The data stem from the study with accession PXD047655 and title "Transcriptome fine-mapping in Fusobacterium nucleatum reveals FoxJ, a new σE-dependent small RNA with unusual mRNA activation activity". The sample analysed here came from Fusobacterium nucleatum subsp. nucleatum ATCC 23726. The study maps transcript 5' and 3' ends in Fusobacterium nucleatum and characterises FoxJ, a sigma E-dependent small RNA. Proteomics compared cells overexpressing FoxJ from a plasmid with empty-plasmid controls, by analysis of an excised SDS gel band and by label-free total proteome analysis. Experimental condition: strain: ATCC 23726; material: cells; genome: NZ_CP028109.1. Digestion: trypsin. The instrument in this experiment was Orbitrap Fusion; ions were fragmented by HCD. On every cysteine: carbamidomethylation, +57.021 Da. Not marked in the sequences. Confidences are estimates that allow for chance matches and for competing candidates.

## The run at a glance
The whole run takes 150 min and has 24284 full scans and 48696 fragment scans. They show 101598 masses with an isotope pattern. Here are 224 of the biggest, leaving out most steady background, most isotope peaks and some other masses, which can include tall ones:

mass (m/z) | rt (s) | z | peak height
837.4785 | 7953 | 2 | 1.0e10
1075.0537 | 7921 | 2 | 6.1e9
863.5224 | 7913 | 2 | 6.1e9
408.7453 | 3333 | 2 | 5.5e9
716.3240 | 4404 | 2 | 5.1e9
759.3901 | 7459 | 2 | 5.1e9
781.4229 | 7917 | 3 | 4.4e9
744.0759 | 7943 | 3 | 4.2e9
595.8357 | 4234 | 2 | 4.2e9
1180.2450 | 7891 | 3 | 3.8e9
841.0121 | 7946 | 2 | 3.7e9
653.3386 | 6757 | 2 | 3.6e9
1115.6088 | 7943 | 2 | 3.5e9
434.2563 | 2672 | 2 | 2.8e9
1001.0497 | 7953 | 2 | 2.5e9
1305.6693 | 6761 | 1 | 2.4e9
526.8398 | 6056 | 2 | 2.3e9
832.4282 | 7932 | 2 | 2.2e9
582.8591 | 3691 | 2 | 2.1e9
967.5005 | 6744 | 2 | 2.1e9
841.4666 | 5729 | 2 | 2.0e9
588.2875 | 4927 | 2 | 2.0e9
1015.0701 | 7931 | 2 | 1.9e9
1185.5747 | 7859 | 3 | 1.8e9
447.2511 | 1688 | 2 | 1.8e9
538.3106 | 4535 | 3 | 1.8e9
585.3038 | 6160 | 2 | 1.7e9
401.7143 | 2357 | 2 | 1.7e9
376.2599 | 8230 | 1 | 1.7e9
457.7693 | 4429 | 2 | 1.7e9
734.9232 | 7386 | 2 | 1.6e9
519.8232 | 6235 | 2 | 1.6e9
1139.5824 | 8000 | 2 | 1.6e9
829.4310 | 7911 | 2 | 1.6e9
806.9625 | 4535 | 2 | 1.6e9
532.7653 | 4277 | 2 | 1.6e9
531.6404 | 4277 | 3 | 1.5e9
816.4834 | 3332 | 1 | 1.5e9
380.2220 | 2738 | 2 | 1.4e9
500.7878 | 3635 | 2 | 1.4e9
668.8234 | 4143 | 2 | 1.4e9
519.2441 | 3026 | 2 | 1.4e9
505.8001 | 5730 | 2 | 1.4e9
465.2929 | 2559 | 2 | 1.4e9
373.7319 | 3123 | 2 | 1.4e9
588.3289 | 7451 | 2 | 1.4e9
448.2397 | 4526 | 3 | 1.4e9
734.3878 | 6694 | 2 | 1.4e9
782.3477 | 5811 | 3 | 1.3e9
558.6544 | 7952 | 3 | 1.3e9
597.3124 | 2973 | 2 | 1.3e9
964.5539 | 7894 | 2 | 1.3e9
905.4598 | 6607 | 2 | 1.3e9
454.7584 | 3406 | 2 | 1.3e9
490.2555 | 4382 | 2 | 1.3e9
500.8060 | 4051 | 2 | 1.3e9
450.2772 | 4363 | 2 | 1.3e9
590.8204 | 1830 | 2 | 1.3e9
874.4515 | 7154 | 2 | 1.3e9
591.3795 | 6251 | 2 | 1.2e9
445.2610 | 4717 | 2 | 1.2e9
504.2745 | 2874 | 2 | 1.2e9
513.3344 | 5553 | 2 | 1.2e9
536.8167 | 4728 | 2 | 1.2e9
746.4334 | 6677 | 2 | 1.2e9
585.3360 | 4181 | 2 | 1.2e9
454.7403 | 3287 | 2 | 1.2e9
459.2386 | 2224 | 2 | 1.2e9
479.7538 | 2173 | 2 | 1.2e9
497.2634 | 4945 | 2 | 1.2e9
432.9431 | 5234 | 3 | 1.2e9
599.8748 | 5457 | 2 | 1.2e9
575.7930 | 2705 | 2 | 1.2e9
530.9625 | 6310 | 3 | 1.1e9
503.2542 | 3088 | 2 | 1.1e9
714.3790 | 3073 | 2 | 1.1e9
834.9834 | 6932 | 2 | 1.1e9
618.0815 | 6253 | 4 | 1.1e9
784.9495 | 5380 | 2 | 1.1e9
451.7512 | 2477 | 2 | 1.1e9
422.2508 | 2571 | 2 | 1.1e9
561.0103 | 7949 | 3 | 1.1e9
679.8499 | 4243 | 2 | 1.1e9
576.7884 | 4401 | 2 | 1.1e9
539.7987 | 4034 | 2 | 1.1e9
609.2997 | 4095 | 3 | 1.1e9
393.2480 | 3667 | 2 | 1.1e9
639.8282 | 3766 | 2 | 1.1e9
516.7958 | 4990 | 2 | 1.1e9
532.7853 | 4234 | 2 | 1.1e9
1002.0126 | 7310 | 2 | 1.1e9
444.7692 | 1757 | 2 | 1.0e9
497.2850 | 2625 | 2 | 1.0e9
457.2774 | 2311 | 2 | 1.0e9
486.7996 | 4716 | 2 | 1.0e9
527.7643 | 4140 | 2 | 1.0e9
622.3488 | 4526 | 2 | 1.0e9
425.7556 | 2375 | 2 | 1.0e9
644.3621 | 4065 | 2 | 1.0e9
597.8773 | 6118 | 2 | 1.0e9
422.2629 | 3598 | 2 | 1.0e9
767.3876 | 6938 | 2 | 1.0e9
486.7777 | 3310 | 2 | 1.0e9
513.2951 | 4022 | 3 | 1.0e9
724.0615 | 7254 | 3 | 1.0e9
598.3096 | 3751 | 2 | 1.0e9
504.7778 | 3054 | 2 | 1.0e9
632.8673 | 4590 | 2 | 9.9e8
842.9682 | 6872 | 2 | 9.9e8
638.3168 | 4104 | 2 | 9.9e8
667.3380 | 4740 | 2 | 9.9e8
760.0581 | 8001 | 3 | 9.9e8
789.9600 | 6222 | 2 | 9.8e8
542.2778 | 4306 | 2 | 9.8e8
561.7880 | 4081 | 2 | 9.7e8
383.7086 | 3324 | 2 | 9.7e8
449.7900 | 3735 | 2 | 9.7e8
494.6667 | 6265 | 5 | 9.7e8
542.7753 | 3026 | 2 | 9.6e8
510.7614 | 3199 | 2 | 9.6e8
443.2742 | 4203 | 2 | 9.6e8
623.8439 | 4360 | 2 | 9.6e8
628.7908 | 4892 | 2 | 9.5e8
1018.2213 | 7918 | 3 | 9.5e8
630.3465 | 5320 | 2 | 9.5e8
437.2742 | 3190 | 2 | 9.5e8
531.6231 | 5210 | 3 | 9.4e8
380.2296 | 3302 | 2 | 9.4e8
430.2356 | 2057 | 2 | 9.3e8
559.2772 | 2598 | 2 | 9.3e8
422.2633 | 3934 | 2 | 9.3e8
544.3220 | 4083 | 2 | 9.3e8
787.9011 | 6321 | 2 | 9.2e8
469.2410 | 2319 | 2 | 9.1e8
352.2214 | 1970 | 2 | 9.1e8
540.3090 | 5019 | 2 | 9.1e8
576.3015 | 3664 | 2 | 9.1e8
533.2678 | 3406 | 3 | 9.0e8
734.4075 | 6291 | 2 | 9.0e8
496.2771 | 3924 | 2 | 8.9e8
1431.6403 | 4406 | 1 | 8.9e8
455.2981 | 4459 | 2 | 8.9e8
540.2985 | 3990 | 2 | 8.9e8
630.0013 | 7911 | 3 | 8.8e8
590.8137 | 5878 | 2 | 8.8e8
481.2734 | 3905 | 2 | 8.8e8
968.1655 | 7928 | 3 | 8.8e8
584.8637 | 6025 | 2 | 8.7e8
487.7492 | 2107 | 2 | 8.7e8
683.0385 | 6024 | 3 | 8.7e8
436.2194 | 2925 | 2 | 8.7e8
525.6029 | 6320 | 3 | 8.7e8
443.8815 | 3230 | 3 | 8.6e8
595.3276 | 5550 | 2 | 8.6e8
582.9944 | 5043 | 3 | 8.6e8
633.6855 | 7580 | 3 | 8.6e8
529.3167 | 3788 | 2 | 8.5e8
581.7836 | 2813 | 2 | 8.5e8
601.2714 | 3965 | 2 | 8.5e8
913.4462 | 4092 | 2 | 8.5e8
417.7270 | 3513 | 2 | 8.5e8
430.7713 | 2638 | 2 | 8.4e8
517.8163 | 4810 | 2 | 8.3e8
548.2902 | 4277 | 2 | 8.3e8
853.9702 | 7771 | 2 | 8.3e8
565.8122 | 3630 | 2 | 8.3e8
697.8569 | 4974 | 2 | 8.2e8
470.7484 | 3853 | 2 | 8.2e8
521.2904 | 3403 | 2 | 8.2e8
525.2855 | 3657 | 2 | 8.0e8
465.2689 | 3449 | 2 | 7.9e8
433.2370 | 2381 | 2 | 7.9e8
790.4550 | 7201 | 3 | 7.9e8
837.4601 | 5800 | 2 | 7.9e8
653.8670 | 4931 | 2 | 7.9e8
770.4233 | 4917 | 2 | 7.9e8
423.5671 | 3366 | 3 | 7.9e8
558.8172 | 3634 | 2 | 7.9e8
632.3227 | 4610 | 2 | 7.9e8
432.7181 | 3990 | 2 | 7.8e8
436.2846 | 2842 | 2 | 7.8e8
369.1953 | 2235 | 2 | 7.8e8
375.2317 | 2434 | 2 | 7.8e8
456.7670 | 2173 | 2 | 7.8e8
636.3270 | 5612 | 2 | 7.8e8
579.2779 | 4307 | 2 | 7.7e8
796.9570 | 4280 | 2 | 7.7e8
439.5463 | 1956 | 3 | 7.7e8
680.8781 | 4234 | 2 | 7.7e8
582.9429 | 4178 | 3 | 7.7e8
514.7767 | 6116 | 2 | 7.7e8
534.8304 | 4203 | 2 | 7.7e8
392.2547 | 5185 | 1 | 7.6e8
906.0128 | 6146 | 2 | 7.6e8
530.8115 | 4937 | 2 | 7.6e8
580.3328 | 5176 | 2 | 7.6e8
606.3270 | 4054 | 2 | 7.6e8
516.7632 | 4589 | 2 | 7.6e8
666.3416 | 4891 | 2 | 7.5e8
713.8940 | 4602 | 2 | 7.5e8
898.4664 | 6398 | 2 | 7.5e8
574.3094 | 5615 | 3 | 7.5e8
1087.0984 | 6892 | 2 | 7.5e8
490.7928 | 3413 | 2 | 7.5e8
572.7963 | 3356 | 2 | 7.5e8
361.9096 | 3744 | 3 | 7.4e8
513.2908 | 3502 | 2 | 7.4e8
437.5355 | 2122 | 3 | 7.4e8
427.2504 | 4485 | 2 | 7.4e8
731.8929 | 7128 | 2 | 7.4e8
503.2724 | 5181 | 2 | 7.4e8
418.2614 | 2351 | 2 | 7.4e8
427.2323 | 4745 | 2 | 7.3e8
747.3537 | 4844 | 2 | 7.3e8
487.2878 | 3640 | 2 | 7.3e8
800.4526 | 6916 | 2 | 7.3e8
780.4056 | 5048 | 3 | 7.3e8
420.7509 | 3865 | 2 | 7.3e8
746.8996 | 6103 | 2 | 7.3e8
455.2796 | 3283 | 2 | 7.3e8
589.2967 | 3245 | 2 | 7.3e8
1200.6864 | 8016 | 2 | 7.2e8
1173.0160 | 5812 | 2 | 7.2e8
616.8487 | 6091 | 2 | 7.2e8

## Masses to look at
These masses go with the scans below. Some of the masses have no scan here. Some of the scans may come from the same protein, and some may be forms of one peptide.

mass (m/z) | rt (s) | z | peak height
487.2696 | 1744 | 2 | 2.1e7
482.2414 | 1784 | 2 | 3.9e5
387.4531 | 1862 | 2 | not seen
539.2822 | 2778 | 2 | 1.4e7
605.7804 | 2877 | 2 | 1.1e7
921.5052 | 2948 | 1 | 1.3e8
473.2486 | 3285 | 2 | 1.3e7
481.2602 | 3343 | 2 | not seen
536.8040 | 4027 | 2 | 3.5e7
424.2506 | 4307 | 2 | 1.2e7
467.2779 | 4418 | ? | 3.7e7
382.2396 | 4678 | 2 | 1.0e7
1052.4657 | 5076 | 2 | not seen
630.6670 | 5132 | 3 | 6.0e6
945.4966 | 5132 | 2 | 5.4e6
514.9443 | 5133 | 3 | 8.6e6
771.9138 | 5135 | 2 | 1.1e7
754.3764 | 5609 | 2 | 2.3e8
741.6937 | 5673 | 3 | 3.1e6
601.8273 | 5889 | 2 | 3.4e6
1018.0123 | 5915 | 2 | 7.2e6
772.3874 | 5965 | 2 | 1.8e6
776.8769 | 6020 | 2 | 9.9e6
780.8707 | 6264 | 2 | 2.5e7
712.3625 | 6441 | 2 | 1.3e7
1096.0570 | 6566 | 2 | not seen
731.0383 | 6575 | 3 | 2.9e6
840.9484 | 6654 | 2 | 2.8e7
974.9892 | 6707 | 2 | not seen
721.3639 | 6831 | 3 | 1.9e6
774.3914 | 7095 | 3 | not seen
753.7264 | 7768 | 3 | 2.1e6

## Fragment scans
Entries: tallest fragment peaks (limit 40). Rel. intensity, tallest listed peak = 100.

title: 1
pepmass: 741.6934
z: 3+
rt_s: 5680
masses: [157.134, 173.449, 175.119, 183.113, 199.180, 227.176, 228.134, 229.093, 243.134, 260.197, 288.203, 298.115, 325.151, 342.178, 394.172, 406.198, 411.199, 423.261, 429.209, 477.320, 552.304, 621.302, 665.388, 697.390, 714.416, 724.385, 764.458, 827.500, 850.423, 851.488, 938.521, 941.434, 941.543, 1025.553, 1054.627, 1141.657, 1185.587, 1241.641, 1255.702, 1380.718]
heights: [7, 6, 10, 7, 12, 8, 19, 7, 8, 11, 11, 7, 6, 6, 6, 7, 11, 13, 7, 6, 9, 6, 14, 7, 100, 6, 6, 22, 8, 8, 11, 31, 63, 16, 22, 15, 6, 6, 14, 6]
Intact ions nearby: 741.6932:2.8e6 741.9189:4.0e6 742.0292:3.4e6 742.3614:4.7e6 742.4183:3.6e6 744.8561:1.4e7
Explained peaks: 260.197 y_2 +LK; 423.261 y_3 +Y; 552.304 y_4 +E; 665.388 y_5 +L; 764.458 y_6 +V; 851.488 y_7 +S; 938.521 y_8 +S; 1025.553 y_9 +S; 1185.587 y_10 +C; 227.176 b_2 +LL; 477.320 b_4 +IH; 724.385 b_6 +SC; 941.434 b_8 +CG; 199.180 a_2; 406.198 int LEY
Leading candidate: LLIHSCCGPCSSSVLEYLK, almost certain

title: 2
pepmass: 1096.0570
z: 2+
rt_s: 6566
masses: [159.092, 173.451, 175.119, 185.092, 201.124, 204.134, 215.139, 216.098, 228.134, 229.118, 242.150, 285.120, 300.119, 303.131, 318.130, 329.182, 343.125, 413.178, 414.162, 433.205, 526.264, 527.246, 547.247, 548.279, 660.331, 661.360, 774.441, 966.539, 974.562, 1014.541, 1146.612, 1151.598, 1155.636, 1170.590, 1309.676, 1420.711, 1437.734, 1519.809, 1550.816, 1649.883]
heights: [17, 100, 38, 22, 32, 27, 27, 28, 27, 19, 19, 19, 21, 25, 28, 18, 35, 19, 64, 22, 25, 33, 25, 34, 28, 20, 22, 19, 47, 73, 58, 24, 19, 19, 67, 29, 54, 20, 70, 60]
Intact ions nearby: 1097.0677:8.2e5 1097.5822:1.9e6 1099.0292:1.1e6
Explained peaks: 204.134 y_2 +GK; 433.205 y_4 +ND; 547.247 y_5 +N; 660.331 y_6 +L; 159.092 imm(W)
Leading candidate: KINMFNNEWQLLLNNDGK, highly likely

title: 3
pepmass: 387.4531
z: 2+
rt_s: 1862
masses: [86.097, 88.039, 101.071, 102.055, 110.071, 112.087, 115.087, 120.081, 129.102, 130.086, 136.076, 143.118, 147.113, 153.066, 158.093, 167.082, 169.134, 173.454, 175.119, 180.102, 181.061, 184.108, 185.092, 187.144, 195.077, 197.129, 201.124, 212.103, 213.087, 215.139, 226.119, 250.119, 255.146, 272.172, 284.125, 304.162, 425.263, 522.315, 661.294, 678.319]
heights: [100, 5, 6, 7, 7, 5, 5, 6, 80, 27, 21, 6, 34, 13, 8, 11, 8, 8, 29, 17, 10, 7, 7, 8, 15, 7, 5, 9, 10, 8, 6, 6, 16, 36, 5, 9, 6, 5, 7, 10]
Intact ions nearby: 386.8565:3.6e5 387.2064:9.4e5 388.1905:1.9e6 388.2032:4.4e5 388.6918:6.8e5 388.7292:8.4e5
Explained peaks: nothing assigned
Leading candidate: no confident match

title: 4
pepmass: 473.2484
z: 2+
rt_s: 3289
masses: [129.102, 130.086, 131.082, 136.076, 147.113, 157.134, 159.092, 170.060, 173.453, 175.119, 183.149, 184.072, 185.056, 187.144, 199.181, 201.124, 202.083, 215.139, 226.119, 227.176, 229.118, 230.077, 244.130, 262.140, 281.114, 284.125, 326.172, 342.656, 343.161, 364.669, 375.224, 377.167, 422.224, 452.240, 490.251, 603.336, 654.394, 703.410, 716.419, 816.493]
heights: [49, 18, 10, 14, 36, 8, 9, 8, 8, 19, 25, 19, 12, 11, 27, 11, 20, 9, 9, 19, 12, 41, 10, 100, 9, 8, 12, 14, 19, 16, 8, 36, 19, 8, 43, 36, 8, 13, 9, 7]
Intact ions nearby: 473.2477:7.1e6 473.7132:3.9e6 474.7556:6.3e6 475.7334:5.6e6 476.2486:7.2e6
Explained peaks: 147.113 y_1 +K; 262.140 y_2 +D; 377.167 y_3 +D; 490.251 y_4 +L; 603.336 y_5 +I; 716.419 y_6 +I; 230.077 b_2 +ND; 343.161 b_3 +I; 129.102 y_1-H2O; 130.086 y_1-NH3; 244.130 y_2-H2O; 202.083 a_2; 199.181 int II-CO; 201.124 int DI-CO; 227.176 int II; 229.118 int DI
Leading candidate: NDIILDDK, almost certain

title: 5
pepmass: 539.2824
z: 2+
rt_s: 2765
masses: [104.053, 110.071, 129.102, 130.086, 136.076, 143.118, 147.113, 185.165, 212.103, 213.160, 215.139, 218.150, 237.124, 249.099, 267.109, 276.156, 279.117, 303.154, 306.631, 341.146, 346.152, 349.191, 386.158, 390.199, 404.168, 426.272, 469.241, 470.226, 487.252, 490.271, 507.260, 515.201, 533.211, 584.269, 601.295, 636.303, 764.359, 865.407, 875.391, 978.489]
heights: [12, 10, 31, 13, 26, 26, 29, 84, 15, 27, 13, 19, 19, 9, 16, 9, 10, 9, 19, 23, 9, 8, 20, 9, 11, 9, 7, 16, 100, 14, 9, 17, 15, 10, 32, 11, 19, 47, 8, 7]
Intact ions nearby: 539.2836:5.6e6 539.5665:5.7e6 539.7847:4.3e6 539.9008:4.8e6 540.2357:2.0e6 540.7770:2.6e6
Explained peaks: 147.113 y_1 +K; 276.156 y_2 +E; 390.199 y_3 +N; 487.252 y_4 +P; 601.295 y_5 +N; 764.359 y_6 +Y; 865.407 y_7 +T; 978.489 y_8 +L; 213.160 b_2 +VL; 129.102 y_1-H2O; 130.086 y_1-NH3; 469.241 y_4-H2O; 470.226 y_4-NH3; 584.269 y_5-NH3; 185.165 a_2; 212.103 int NP; 215.139 int LT; 341.146 int PNE; 136.076 imm(Y)
Leading candidate: VLTYNPNEK, almost certain
Another precursor seems to contribute: EHHEPYGMESAMAK, charge 3, m/z 539.57; its peaks: 218.150 y_2; 267.109 b_2; 349.191 y_3; 404.168 b_3; 507.260 y_5; 533.211 b_4; 636.303 y_6

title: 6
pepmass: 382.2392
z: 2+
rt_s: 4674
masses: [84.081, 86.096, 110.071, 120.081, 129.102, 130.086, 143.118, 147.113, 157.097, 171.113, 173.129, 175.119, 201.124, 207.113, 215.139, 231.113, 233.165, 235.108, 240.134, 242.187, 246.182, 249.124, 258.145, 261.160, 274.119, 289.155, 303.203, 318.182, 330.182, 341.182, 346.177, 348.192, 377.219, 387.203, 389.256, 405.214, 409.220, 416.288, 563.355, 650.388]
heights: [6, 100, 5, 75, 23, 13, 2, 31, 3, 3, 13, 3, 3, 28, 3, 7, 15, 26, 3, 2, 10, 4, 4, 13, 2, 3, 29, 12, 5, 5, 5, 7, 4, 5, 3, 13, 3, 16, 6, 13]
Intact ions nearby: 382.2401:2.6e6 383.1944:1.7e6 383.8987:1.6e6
Explained peaks: 147.113 y_1 +K; 246.182 y_2 +V; 303.203 y_3 +G; 416.288 y_4 +L; 563.355 y_5 +F; 650.388 y_6 +S; 201.124 b_2 +IS; 348.192 b_3 +F; 129.102 y_1-H2O; 130.086 y_1-NH3; 330.182 b_3-H2O; 173.129 a_2; 143.118 int LG-CO; 157.097 int GV; 171.113 int LG; 207.113 int SF-CO; 233.165 int FL-CO; 235.108 int SF; 261.160 int FL; 318.182 int FLG; 405.214 int SFLG; 84.081 imm(K-NH3); 86.096 imm(L/I); 120.081 imm(F)
Leading candidate: ISFLGVK, highly likely

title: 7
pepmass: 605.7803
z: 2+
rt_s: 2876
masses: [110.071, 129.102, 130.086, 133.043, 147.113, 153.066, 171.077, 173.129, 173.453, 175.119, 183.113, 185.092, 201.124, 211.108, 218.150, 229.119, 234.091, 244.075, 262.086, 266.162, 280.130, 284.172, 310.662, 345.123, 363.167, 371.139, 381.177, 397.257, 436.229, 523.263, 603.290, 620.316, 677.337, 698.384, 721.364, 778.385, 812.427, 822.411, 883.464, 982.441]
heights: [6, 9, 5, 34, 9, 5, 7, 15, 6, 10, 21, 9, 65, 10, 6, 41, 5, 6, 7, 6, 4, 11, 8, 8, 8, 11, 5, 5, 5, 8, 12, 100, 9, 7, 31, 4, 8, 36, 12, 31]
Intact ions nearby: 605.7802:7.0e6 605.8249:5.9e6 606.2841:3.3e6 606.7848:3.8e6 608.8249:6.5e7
Explained peaks: 175.119 y_1 +R; 436.229 y_3 +NF; 523.263 y_4 +S; 620.316 y_5 +P; 310.662 y_5++; 721.364 y_6 +T; 822.411 y_7 +T; 982.441 y_8 +C; 229.119 b_2 +EV; 603.290 y_5-NH3; 211.108 b_2-H2O; 371.139 b_3-H2O; 201.124 a_2; 185.092 int PS; 234.091 int CT-CO; 244.075 int CT-H2O; 262.086 int CT; 133.043 imm(C(cam))
Leading candidate: EVCTTPSNFR, almost certain
Another precursor seems to contribute: VEVANSVDLHK, charge 2, m/z 605.83; its peaks: 147.113 y_1; 284.172 y_2; 397.257 y_3; 698.384 y_6; 812.427 y_7; 883.464 y_8

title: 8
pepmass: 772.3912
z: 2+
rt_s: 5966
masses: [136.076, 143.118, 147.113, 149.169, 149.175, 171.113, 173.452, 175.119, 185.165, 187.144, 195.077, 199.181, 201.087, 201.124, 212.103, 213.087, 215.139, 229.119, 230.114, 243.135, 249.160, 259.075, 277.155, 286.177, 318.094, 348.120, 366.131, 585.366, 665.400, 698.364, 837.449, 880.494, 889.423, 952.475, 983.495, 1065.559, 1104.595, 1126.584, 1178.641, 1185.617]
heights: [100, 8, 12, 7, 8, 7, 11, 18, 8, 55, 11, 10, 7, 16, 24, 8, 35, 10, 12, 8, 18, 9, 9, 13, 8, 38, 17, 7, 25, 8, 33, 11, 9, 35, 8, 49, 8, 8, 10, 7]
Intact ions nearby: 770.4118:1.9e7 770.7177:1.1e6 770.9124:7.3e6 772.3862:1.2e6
Explained peaks: 175.119 y_1 +R; 665.400 y_5; 837.449 y_7 +GD; 952.475 y_8 +D; 1065.559 y_9 +L; 1178.641 y_10 +I; 366.131 b_3 +DSY; 348.120 b_3-H2O; 187.144 int LT-CO; 201.124 int LD-CO; 215.139 int LT; 229.119 int LD; 249.160 int YI-CO; 277.155 int YI; 136.076 imm(Y)
Leading candidate: DSYILDGDIYLTR, highly likely

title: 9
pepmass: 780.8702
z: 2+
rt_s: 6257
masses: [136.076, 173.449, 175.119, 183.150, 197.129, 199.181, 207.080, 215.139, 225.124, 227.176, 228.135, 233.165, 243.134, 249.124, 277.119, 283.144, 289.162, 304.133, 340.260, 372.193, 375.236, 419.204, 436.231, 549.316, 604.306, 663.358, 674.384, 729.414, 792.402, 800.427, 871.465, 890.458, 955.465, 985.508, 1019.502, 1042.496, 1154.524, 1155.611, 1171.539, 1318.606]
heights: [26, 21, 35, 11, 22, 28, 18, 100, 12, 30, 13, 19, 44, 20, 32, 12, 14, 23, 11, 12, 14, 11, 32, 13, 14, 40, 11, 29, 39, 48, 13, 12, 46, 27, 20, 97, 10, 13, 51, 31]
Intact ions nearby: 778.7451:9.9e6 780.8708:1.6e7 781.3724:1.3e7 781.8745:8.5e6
Explained peaks: 175.119 y_1 +R; 289.162 y_2 +N; 436.231 y_3 +F; 549.316 y_4 +I; 663.358 y_5 +N; 792.402 y_6 +E; 955.465 y_7 +Y; 1042.496 y_8 +S; 1171.539 y_9 +E; 1318.606 y_10 +F; 243.134 b_2 +EL; 419.204 y_3-NH3; 1154.524 y_9-NH3; 225.124 b_2-H2O; 372.193 b_3-H2O; 215.139 a_2; 228.135 int NI; 249.124 int FE-CO; 277.119 int FE; 136.076 imm(Y)
Leading candidate: ELFESYENIFNR, almost certain

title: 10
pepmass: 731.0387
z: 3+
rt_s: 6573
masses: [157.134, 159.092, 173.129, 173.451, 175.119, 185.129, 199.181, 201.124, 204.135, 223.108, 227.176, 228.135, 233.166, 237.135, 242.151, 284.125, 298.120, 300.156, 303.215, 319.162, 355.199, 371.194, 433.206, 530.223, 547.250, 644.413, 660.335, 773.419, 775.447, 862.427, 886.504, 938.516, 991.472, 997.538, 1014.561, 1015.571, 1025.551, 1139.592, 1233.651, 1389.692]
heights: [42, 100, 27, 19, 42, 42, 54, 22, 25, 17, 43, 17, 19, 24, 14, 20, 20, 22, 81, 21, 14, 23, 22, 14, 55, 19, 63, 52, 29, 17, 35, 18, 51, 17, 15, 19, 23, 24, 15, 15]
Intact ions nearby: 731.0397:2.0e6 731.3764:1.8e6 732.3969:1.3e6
Same neutral mass as scan 2, in a different charge state and at about the same time. The peaks in common include scan 2's y_2, y_4, y_5 and y_6.
Explained peaks: 204.135 y_2 +GK; 319.162 y_3 +D; 433.206 y_4 +N; 547.250 y_5 +N; 660.335 y_6 +L; 773.419 y_7 +L; 886.504 y_8 +L; 1014.561 y_9 +Q; 862.427 b_7; 991.472 b_8 +E; 530.223 y_5-NH3; 997.538 y_9-NH3; 199.181 int LL-CO; 227.176 int LL; 228.135 int IN; 242.151 int QL; 159.092 imm(W)
Leading candidate: KINMFNNEWQLLLNNDGK, almost certain

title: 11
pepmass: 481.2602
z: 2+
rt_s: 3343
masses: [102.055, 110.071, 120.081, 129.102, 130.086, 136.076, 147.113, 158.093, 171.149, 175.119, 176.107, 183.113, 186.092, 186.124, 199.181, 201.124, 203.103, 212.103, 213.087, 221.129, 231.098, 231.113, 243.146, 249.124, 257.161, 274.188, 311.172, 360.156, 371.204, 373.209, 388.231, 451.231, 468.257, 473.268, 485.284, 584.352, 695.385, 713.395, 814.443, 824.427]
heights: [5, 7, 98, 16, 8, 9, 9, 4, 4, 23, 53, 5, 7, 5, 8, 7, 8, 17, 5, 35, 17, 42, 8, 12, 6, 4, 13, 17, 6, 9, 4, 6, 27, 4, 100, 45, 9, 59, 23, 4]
Explained peaks: 175.119 y_1 +R; 274.188 y_2 +V; 388.231 y_3 +N; 485.284 y_4 +P; 243.146 y_4++; 584.352 y_5 +V; 713.395 y_6 +E; 814.443 y_7 +T; 249.124 b_2 +FT; 158.093 y_1-NH3; 257.161 y_2-NH3; 371.204 y_3-NH3; 468.257 y_4-NH3; 695.385 y_6-H2O; 231.113 b_2-H2O; 360.156 b_3-H2O; 221.129 a_2; 203.103 int TE-CO; 212.103 int PN; 213.087 int TE-H2O; 231.098 int TE; 311.172 int VPN; 102.055 imm(E); 120.081 imm(F)
Leading candidate: FTEVPNVR, almost certain

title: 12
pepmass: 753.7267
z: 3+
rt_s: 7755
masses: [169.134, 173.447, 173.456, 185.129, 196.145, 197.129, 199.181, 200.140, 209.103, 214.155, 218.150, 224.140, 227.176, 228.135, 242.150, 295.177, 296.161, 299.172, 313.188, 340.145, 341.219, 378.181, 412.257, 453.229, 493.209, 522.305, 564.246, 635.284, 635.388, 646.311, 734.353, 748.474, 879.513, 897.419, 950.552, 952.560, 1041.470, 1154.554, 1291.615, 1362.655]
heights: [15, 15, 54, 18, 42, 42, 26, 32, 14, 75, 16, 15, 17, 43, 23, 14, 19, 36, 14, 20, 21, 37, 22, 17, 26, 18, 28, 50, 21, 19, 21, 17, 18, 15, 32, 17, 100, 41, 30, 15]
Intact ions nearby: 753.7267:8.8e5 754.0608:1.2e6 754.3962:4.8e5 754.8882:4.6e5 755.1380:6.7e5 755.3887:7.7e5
Explained peaks: 218.150 y_2 +AK; 378.181 y_3 +C; 493.209 y_4 +D; 564.246 y_5 +A; 635.284 y_6 +A; 734.353 y_7 +V; 897.419 y_8 +Y; 1041.470 y_10 +GS; 1154.554 y_11 +I; 1291.615 y_12 +H; 646.311 y_12++; 1362.655 y_13 +A; 242.150 b_2 +QI; 313.188 b_3 +A; 200.140 y_2-H2O; 224.140 b_2-H2O; 295.177 b_3-H2O; 296.161 b_3-NH3; 522.305 b_5-H2O; 635.388 b_6-H2O; 748.474 b_7-H2O; 879.513 b_8-H2O; 950.552 b_9-H2O; 214.155 a_2; 185.129 int IA; 199.181 int II-CO; 209.103 int AH; 227.176 int II; 228.135 int LN; 299.172 int ALN; 340.145 int MAH; 341.219 int LNI; 412.257 int IALN; 453.229 int IMAH
Leading candidate: QIALNIIMAHIGSYVAADCAK, almost certain

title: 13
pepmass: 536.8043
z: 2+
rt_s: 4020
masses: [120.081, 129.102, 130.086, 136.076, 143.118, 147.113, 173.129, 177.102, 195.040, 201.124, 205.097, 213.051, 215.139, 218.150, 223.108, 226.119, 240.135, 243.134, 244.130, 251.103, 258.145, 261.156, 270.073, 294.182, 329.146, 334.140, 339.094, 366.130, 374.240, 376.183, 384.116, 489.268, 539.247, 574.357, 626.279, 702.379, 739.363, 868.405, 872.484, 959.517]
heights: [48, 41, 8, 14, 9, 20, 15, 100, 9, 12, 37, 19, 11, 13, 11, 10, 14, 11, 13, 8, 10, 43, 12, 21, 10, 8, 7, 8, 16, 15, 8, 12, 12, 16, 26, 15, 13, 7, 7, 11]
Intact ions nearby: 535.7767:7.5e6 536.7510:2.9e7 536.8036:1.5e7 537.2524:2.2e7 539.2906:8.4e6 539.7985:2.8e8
Explained peaks: 147.113 y_1 +K; 261.156 y_2 +N; 374.240 y_3 +I; 489.268 y_4 +D; 702.379 y_6 +NV; 872.484 y_8 +GI; 959.517 y_9 +S; 201.124 b_2 +LS; 258.145 b_3 +G; 129.102 y_1-H2O; 130.086 y_1-NH3; 244.130 y_2-NH3; 240.135 b_3-H2O; 173.129 a_2; 329.146 int NVD
Leading candidate: LSGINVDINK, almost certain
Another precursor seems to contribute: GFELSYDNK, charge 2, m/z 536.75; its peaks: 205.097 b_2; 334.140 b_3; 376.183 y_3; 539.247 y_4; 626.279 y_5; 739.363 y_6; 868.405 y_7

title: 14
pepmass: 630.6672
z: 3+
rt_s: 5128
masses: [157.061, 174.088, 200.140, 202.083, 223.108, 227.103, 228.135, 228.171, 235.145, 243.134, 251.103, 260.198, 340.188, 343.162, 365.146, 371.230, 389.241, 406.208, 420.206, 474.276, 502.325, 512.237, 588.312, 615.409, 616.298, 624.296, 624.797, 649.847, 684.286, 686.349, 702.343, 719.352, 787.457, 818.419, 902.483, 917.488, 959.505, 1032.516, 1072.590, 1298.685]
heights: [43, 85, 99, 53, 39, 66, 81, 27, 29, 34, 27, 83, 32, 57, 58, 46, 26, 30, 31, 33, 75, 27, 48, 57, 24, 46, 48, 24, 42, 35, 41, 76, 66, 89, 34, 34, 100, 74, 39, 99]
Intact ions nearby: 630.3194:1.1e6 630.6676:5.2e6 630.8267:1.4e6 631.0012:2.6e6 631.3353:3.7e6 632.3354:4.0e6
Explained peaks: 260.198 y_2 +IK; 389.241 y_3 +E; 502.325 y_4 +L; 615.409 y_5 +I; 787.457 y_7 +GD; 902.483 y_8 +D; 959.505 y_9 +G; 1072.590 y_10 +I; 1298.685 y_12 +PE; 649.847 y_12++; 202.083 b_2 +NS; 365.146 b_3 +Y; 371.230 y_3-H2O; 174.088 a_2; 223.108 int SY-CO; 227.103 int PE; 228.171 int VK; 243.134 int EI; 251.103 int SY; 340.188 int PEI; 343.162 int IGDG; 512.237 int PEIGD
Leading candidate: NSYVKPEIGDGDILEIK, almost certain

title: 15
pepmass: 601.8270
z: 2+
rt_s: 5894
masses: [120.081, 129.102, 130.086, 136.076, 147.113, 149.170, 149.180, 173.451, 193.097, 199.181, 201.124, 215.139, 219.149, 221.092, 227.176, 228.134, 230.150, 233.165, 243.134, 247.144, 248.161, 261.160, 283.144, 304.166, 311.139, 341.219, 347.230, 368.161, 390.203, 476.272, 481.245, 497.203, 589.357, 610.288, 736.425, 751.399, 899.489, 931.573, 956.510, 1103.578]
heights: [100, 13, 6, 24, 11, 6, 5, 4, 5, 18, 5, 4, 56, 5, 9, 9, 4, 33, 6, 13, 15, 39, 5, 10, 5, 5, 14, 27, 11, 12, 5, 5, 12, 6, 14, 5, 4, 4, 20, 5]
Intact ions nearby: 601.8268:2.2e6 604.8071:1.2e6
Explained peaks: 147.113 y_1 +K; 248.161 y_2 +T; 347.230 y_3 +V; 476.272 y_4 +E; 589.357 y_5 +I; 736.425 y_6 +F; 899.489 y_7 +Y; 956.510 y_8 +G; 1103.578 y_9 +F; 247.144 b_2 +VF; 304.166 b_3 +G; 129.102 y_1-H2O; 130.086 y_1-NH3; 230.150 y_2-H2O; 219.149 a_2; 193.097 int GY-CO; 201.124 int VT; 215.139 int IE-CO; 221.092 int GY; 233.165 int FI-CO; 243.134 int IE; 261.160 int FI; 283.144 int YF-CO; 311.139 int YF; 368.161 int FGY; 390.203 int FIE; 481.245 int GYFI; 120.081 imm(F); 136.076 imm(Y)
Leading candidate: VFGYFIEVTK, almost certain

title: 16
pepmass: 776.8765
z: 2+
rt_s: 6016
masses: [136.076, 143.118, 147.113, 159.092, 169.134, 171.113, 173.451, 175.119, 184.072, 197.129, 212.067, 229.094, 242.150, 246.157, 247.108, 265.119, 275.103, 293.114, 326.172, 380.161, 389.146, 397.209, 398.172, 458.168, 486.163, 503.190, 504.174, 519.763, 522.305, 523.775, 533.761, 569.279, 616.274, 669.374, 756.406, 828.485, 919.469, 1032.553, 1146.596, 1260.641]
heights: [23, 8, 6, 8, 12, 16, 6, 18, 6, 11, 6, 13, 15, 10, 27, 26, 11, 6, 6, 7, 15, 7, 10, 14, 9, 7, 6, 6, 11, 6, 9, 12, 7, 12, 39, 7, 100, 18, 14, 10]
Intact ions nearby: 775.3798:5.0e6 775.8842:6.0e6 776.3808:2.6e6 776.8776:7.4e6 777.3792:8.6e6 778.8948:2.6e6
Explained peaks: 175.119 y_1 +R; 246.157 y_2 +A; 522.305 y_4 +YL; 669.374 y_5 +F; 756.406 y_6 +S; 919.469 y_7 +Y; 1032.553 y_8 +I; 1146.596 y_9 +N; 1260.641 y_10 +N; 293.114 b_2 +EY; 275.103 b_2-H2O; 389.146 b_3-H2O; 503.190 b_4-H2O; 504.174 b_4-NH3; 616.274 b_5-H2O; 265.119 a_2; 229.094 int NN; 380.161 int YSF-H2O; 398.172 int YSF; 136.076 imm(Y)
Leading candidate: EYNNIYSFYLAR, almost certain

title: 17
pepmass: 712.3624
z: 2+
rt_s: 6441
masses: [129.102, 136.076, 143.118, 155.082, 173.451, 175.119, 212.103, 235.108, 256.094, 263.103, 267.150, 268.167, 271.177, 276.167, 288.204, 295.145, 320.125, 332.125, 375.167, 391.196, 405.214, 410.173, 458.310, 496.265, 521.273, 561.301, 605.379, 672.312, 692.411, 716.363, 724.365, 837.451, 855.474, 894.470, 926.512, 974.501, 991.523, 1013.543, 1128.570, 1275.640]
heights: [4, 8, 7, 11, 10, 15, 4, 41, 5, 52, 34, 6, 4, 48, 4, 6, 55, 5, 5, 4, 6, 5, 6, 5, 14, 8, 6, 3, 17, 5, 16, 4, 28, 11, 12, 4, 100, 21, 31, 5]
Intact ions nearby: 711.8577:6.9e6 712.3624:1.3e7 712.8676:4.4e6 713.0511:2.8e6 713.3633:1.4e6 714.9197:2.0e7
Explained peaks: 175.119 y_1 +R; 276.167 y_2 +T; 391.196 y_3 +D; 561.301 y_5 +GI; 724.365 y_6 +Y; 837.451 y_7 +I; 894.470 y_8 +G; 991.523 y_9 +P; 496.265 y_9++; 263.103 b_2 +DF; 320.125 b_3 +G; 974.501 y_9-NH3; 235.108 a_2; 155.082 int PG; 268.167 int GIP; 136.076 imm(Y)
Leading candidate: DFGIPGIYGIDTR, almost certain

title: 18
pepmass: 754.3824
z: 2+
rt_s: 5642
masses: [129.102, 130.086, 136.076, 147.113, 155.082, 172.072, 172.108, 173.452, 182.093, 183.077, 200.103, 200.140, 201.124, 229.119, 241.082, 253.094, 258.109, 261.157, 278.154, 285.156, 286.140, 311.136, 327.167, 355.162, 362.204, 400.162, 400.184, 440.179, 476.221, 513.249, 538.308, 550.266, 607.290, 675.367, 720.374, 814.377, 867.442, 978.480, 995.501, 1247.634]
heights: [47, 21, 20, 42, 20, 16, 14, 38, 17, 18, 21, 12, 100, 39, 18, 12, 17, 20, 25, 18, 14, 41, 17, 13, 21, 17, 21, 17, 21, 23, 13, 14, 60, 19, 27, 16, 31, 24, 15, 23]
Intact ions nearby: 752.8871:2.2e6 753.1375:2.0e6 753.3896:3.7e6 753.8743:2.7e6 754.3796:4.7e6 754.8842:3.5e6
Explained peaks: 147.113 y_1 +K; 261.157 y_2 +N; 362.204 y_3 +T; 550.266 y_5 +GM; 607.290 y_6 +G; 720.374 y_7 +I; 867.442 y_8 +F; 995.501 y_9 +Q; 229.119 b_2 +DI; 286.140 b_3 +G; 400.184 b_4 +N; 129.102 y_1-H2O; 130.086 y_1-NH3; 476.221 y_4-NH3; 978.480 y_9-NH3; 201.124 a_2; 172.072 int GN; 285.156 int IGN
Leading candidate: DIGNIQFIGGMTNK, almost certain

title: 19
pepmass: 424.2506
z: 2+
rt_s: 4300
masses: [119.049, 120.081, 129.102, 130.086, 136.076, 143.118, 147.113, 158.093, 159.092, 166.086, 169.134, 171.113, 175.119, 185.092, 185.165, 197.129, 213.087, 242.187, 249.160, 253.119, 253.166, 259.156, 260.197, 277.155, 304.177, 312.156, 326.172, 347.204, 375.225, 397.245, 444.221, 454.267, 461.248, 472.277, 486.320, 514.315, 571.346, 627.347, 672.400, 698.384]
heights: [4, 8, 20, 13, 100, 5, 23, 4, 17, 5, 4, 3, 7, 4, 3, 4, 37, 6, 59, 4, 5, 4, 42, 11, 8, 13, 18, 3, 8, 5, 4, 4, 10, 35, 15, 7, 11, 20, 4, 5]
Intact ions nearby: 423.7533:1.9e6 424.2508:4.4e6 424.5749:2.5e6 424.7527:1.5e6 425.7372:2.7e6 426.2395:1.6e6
Explained peaks: 147.113 y_1 +K; 260.197 y_2 +L; 375.225 y_3 +D; 472.277 y_4 +P; 571.346 y_5 +V; 277.155 b_2 +YI; 129.102 y_1-H2O; 130.086 y_1-NH3; 242.187 y_2-H2O; 454.267 y_4-H2O; 249.160 a_2; 169.134 int VP-CO; 185.092 int PD-CO; 197.129 int VP; 213.087 int PD; 312.156 int VPD; 326.172 int PDL; 136.076 imm(Y)
Leading candidate: YIVPDLK, almost certain

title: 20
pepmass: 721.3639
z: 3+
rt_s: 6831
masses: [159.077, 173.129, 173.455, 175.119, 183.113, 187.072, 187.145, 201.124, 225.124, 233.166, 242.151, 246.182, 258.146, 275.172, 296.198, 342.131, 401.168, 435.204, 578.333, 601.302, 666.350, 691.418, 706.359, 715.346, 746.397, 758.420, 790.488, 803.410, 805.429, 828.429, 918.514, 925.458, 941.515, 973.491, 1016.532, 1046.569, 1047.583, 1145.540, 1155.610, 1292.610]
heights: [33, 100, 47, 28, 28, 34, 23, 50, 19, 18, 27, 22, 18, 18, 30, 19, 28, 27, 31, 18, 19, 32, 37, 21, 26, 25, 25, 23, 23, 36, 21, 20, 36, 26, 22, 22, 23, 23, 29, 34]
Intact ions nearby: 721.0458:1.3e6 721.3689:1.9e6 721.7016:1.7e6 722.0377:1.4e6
Explained peaks: 275.172 y_3 +GAK; 435.204 y_4 +C; 706.359 y_7 +SLA; 805.429 y_8 +V; 918.514 y_9 +L; 1046.569 y_10 +Q; 201.124 b_2 +VT; 258.146 y_3-NH3; 183.113 b_2-H2O; 296.198 b_3-H2O; 173.129 a_2
Leading candidate: VTIFGICMGHQLVSLACGAK, highly likely
Another precursor seems to contribute: LHDIVLVAEGVGNVLDIEEK, charge 3, m/z 721.40; its peaks: 578.333 b_5; 691.418 b_6; 746.397 y_6; 790.488 b_7; 1016.532 y_9; 1047.583 b_10

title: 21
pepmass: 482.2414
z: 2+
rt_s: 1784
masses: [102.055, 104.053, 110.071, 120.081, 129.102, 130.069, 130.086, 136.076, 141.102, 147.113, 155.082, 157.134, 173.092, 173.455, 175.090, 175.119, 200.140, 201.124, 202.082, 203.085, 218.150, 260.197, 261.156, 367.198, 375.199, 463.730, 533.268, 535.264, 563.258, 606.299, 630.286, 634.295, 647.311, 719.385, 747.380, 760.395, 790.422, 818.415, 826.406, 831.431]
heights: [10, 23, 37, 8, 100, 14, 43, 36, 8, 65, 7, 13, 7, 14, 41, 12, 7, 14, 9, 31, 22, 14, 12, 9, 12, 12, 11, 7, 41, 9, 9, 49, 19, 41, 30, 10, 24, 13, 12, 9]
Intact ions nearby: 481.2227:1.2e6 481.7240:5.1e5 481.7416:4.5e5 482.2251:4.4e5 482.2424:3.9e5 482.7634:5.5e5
Explained peaks: 147.113 y_1 +K; 261.156 y_2 +N; 375.199 y_3 +N; 533.268 y_5 +SA; 647.311 y_6 +N; 760.395 y_7 +I; 831.431 y_8 +A; 203.085 b_2 +MA; 129.102 y_1-H2O; 130.086 y_1-NH3; 630.286 y_6-NH3; 175.090 a_2; 104.053 imm(M)
Leading candidate: MAINSANNK via the M+1 peak, almost certain

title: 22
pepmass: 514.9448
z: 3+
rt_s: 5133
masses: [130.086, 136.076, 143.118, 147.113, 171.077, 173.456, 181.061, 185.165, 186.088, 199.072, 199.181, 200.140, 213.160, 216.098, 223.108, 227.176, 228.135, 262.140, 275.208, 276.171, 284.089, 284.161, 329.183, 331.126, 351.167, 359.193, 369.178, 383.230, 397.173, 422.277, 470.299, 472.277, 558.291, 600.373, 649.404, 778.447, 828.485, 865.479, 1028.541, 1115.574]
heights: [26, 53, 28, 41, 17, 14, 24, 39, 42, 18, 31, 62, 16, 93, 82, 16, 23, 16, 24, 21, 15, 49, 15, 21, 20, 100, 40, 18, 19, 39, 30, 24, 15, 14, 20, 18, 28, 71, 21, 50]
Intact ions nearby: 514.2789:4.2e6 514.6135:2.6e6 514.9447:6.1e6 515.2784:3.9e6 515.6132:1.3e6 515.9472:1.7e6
Explained peaks: 147.113 y_1 +K; 275.208 y_2 +K; 422.277 y_3 +F; 649.404 y_5 +NI; 778.447 y_6 +E; 865.479 y_7 +S; 1028.541 y_8 +Y; 1115.574 y_9 +S; 558.291 y_9++; 216.098 b_2 +TN; 329.183 b_3 +I; 130.086 y_1-NH3; 199.072 b_2-NH3; 331.126 int SEN; 136.076 imm(Y)
Leading candidate: TNIVSYSENIFKK, almost certain

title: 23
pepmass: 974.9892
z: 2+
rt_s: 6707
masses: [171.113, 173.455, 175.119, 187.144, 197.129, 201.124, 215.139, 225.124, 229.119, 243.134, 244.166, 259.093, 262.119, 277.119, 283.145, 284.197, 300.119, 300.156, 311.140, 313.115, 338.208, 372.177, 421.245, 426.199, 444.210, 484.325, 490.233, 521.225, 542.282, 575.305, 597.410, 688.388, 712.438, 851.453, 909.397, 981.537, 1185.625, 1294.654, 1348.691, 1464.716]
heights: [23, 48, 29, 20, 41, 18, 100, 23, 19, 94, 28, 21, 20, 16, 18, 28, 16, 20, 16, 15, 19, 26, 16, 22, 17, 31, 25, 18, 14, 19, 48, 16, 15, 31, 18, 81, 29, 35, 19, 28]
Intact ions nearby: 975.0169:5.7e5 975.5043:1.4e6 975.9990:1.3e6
Explained peaks: 243.134 b_2 +EL; 225.124 b_2-H2O; 338.208 b_3-H2O; 215.139 a_2; 444.210 int ENSI
Leading candidate: ELLDYYFENSINSTIK, less likely or IDAEIEEM[Oxidation]NDIKLMLR, less likely
More than one peptide fits the precursor and some of the fragments.
Another precursor seems to contribute: GLLEEIDGGTIYIEDIAK, charge 2, m/z 975.01; its peaks: 171.113 b_2; 284.197 b_3; 542.282 b_5; 575.305 y_5; 688.388 y_6; 851.453 y_7; 1294.654 y_12

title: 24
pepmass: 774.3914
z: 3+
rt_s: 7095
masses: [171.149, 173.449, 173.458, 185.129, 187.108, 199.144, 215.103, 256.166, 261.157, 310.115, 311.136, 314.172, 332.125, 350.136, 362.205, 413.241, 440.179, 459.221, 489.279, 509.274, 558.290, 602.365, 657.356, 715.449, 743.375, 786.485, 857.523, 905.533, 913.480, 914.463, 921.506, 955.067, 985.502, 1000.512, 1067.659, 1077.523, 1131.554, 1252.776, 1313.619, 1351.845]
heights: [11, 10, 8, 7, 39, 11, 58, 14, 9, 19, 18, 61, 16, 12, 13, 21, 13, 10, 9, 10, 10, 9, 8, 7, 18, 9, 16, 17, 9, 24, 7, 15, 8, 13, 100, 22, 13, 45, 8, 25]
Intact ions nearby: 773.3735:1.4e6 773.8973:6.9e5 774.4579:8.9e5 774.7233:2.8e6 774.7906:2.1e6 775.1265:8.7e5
Explained peaks: 261.157 y_2 +NK; 362.205 y_3 +T; 509.274 y_4 +F; 743.375 y_6 +SF; 913.480 y_8 +GI; 1000.512 y_9 +S; 1131.554 y_10 +M; 914.463 b_9; 1077.523 b_10 +Y
Leading candidate: KVEIGGSENYIMSGISFFTNK, highly likely
Another precursor seems to contribute: DVVVVGSSNIVGKPIAALILNSR, charge 3, m/z 774.46; its peaks: 215.103 b_2; 314.172 b_3; 413.241 b_4; 489.279 y_4; 602.365 y_5; 715.449 y_6; 786.485 y_7; 857.523 y_8; 1067.659 y_10; 1252.776 y_12; 1351.845 y_13

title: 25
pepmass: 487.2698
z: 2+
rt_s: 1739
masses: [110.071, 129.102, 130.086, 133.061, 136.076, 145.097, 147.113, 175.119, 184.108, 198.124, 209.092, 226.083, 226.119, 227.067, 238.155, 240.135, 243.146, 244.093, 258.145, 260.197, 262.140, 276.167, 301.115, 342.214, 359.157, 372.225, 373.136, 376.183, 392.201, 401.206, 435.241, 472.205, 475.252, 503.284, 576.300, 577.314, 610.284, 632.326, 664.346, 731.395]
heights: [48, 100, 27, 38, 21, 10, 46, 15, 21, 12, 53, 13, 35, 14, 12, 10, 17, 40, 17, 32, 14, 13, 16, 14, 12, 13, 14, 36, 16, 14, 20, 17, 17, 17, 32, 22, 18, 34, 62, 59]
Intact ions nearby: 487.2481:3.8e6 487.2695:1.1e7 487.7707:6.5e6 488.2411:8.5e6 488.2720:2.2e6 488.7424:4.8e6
Explained peaks: 147.113 y_1 +K; 260.197 y_2 +L; 503.284 y_4 +NE; 632.326 y_5 +E; 731.395 y_6 +V; 243.146 b_2 +NK; 342.214 b_3 +V; 129.102 y_1-H2O; 130.086 y_1-NH3; 226.119 b_2-NH3; 373.136 int ENE; 472.205 int VENE
Leading candidate: NKVENELK, almost certain
Another precursor seems to contribute: DQGVTVNDK, charge 2, m/z 488.24; its peaks: 244.093 b_2; 262.140 y_2; 301.115 b_3; 376.183 y_3; 475.252 y_4; 576.300 y_5

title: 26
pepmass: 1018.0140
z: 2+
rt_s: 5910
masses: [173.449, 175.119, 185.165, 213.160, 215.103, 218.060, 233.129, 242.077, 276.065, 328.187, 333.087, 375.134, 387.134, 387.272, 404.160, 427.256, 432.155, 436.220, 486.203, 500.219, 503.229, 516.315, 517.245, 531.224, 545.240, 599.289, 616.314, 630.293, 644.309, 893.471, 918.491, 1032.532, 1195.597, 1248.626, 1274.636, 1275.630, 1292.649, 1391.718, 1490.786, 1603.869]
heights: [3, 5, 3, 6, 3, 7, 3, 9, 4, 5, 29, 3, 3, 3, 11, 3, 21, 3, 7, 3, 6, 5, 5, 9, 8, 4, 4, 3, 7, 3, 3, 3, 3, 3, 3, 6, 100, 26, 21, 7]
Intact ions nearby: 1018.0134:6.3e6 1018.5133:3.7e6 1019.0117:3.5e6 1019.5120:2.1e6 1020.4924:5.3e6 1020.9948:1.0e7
Explained peaks: 175.119 y_1 +R; 387.272 y_3 +VL; 516.315 y_4 +E; 918.491 y_8; 1032.532 y_9 +N; 1195.597 y_10 +Y; 1292.649 y_11 +P; 1391.718 y_12 +V; 1490.786 y_13 +V; 1603.869 y_14 +I; 218.060 b_2 +GC; 333.087 b_3 +D; 432.155 b_4 +V; 545.240 b_5 +I; 644.309 b_6 +V; 1274.636 y_11-H2O; 1275.630 y_11-NH3; 404.160 a_4; 517.245 a_5; 616.314 a_6; 185.165 int VI-CO; 213.160 int VI; 215.103 int DV; 276.065 int CD; 328.187 int DVI; 375.134 int CDV; 427.256 int DVIV
Leading candidate: GCDVIVVPYNTTAEEVLR, almost certain

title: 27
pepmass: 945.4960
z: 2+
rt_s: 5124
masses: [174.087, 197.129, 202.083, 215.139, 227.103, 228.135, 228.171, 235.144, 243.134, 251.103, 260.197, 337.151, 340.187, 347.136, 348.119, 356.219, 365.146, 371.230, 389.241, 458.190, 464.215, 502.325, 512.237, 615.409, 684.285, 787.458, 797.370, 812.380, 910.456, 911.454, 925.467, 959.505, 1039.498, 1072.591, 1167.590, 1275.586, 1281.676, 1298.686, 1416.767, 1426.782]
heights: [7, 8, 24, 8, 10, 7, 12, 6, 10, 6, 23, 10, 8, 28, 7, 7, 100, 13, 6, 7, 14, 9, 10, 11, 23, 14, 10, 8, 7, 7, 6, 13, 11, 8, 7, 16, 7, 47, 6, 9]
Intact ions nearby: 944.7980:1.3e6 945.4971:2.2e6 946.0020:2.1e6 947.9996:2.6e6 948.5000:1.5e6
The same neutral mass as scan 14, in a different charge state and at about the same time. Shared peaks include scan 14's y_2, y_3, y_4, y_5, y_7, y_9, y_10 and y_12.
Explained peaks: 260.197 y_2 +IK; 389.241 y_3 +E; 502.325 y_4 +L; 615.409 y_5 +I; 787.458 y_7 +GD; 959.505 y_9 +GD; 1072.591 y_10 +I; 1298.686 y_12 +PE; 1426.782 y_13 +K; 202.083 b_2 +NS; 365.146 b_3 +Y; 464.215 b_4 +V; 1275.586 b_12; 371.230 y_3-H2O; 347.136 b_3-H2O; 348.119 b_3-NH3; 174.087 a_2; 337.151 a_3; 215.139 int EI-CO; 227.103 int PE; 228.171 int VK; 243.134 int EI; 251.103 int SY; 340.187 int PEI; 356.219 int ILE; 512.237 int PEIGD
Leading candidate: NSYVKPEIGDGDILEIK, almost certain

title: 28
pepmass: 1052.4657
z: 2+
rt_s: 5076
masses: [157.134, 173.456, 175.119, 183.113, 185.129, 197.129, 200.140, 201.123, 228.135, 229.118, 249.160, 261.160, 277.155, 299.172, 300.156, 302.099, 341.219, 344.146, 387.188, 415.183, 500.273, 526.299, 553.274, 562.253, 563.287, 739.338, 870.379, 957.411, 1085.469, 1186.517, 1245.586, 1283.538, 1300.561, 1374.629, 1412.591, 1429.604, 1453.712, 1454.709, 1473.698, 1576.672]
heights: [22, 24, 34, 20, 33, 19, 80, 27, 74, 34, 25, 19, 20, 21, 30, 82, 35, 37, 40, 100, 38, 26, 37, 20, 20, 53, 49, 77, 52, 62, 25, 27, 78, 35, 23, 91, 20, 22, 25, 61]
Explained peaks: 175.119 y_1 +R; 553.274 y_4 +NTY; 739.338 y_6 +GE; 870.379 y_7 +M; 957.411 y_8 +S; 1085.469 y_9 +Q; 1186.517 y_10 +T; 1300.561 y_11 +N; 1429.604 y_12 +E; 1576.672 y_13 +F; 185.129 b_2 +IA; 300.156 b_3 +D; 415.183 b_4 +D; 1283.538 y_11-NH3; 157.134 a_2; 387.188 a_4; 201.123 int DL-CO; 229.118 int DL; 261.160 int LF; 302.099 int ADD; 344.146 int DDL
Leading candidate: IADDLFENTQSMGENTYR, almost certain

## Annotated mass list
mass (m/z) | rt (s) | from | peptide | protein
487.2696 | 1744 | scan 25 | NKVENELK | Uncharacterized protein (D5RF13)
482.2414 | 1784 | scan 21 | MAINSANNK via the M+1 peak | Uncharacterized protein (D5RF13)
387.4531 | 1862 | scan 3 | unknown | -
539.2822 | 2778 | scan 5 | VLTYNPNEK | Uncharacterized protein (D5RF13)
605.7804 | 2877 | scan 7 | EVCTTPSNFR | a variant or close relative of carA
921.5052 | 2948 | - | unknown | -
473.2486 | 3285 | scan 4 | NDIILDDK | mutS
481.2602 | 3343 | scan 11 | FTEVPNVR | mutS
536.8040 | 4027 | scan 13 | LSGINVDINK | Uncharacterized protein (D5RF13)
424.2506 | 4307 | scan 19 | YIVPDLK | mutS
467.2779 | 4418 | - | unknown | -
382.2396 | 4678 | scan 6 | ISFLGVK | mutS
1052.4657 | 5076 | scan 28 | IADDLFENTQSMGENTYR | Uncharacterized protein (D5RF13)
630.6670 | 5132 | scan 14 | NSYVKPEIGDGDILEIK | mutS
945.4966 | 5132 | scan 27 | NSYVKPEIGDGDILEIK | mutS
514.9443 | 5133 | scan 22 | TNIVSYSENIFKK | Uncharacterized protein (D5RF13)
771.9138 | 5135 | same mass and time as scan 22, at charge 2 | TNIVSYSENIFKK | Uncharacterized protein (D5RF13)
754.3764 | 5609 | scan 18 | DIGNIQFIGGMTNK | Choline/ethanolamine kinase (D5RBG6)
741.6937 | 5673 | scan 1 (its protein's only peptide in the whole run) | LLIHSCCGPCSSSVLEYLK | queH (rests on one peptide)
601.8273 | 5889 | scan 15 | VFGYFIEVTK | mutS
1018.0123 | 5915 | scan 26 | GCDVIVVPYNTTAEEVLR | carA
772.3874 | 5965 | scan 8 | DSYILDGDIYLTR | Choline/ethanolamine kinase (D5RBG6)
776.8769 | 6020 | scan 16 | EYNNIYSFYLAR | Choline/ethanolamine kinase (D5RBG6)
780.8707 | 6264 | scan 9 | ELFESYENIFNR | Uncharacterized protein (D5RF13)
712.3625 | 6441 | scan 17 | DFGIPGIYGIDTR | carA
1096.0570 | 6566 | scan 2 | KINMFNNEWQLLLNNDGK | Choline/ethanolamine kinase (D5RBG6)
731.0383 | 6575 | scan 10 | KINMFNNEWQLLLNNDGK | Choline/ethanolamine kinase (D5RBG6)
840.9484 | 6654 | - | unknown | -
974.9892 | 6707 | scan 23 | ELLDYYFENSINSTIK (only a guess) | Choline/ethanolamine kinase (D5RBG6), if the peptide is right
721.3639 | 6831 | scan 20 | VTIFGICMGHQLVSLACGAK | carA
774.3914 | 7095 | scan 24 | KVEIGGSENYIMSGISFFTNK | Choline/ethanolamine kinase (D5RBG6)
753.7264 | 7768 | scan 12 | QIALNIIMAHIGSYVAADCAK | a variant or close relative of mutS

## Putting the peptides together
- Scans 2, 8, 10, 16, 18 and 24: 5 peptides of Choline/ethanolamine kinase (HMPREF0397_0551, D5RBG6). These scans cover residues 80-91, 96-108, 124-141, 144-164 and 257-270 of its 534 residues. Scan 23 may belong here too.
- Scans 4, 6, 11, 12, 14, 15, 19 and 27: 7 peptides of DNA mismatch repair protein MutS (mutS, Q8RFK2) or of its close relatives.
- Scans 5, 9, 13, 21, 22, 25 and 28: 7 peptides of Uncharacterized protein (HMPREF0397_1798, D5RF13). These scans cover residues 42-50, 75-86, 118-127, 135-152, 164-180 and 265-277 of its 364 residues.
- Scans 7, 17, 20 and 26: 4 peptides of Carbamoyl phosphate synthase small chain (carA, Q8RG87) or of its close relatives.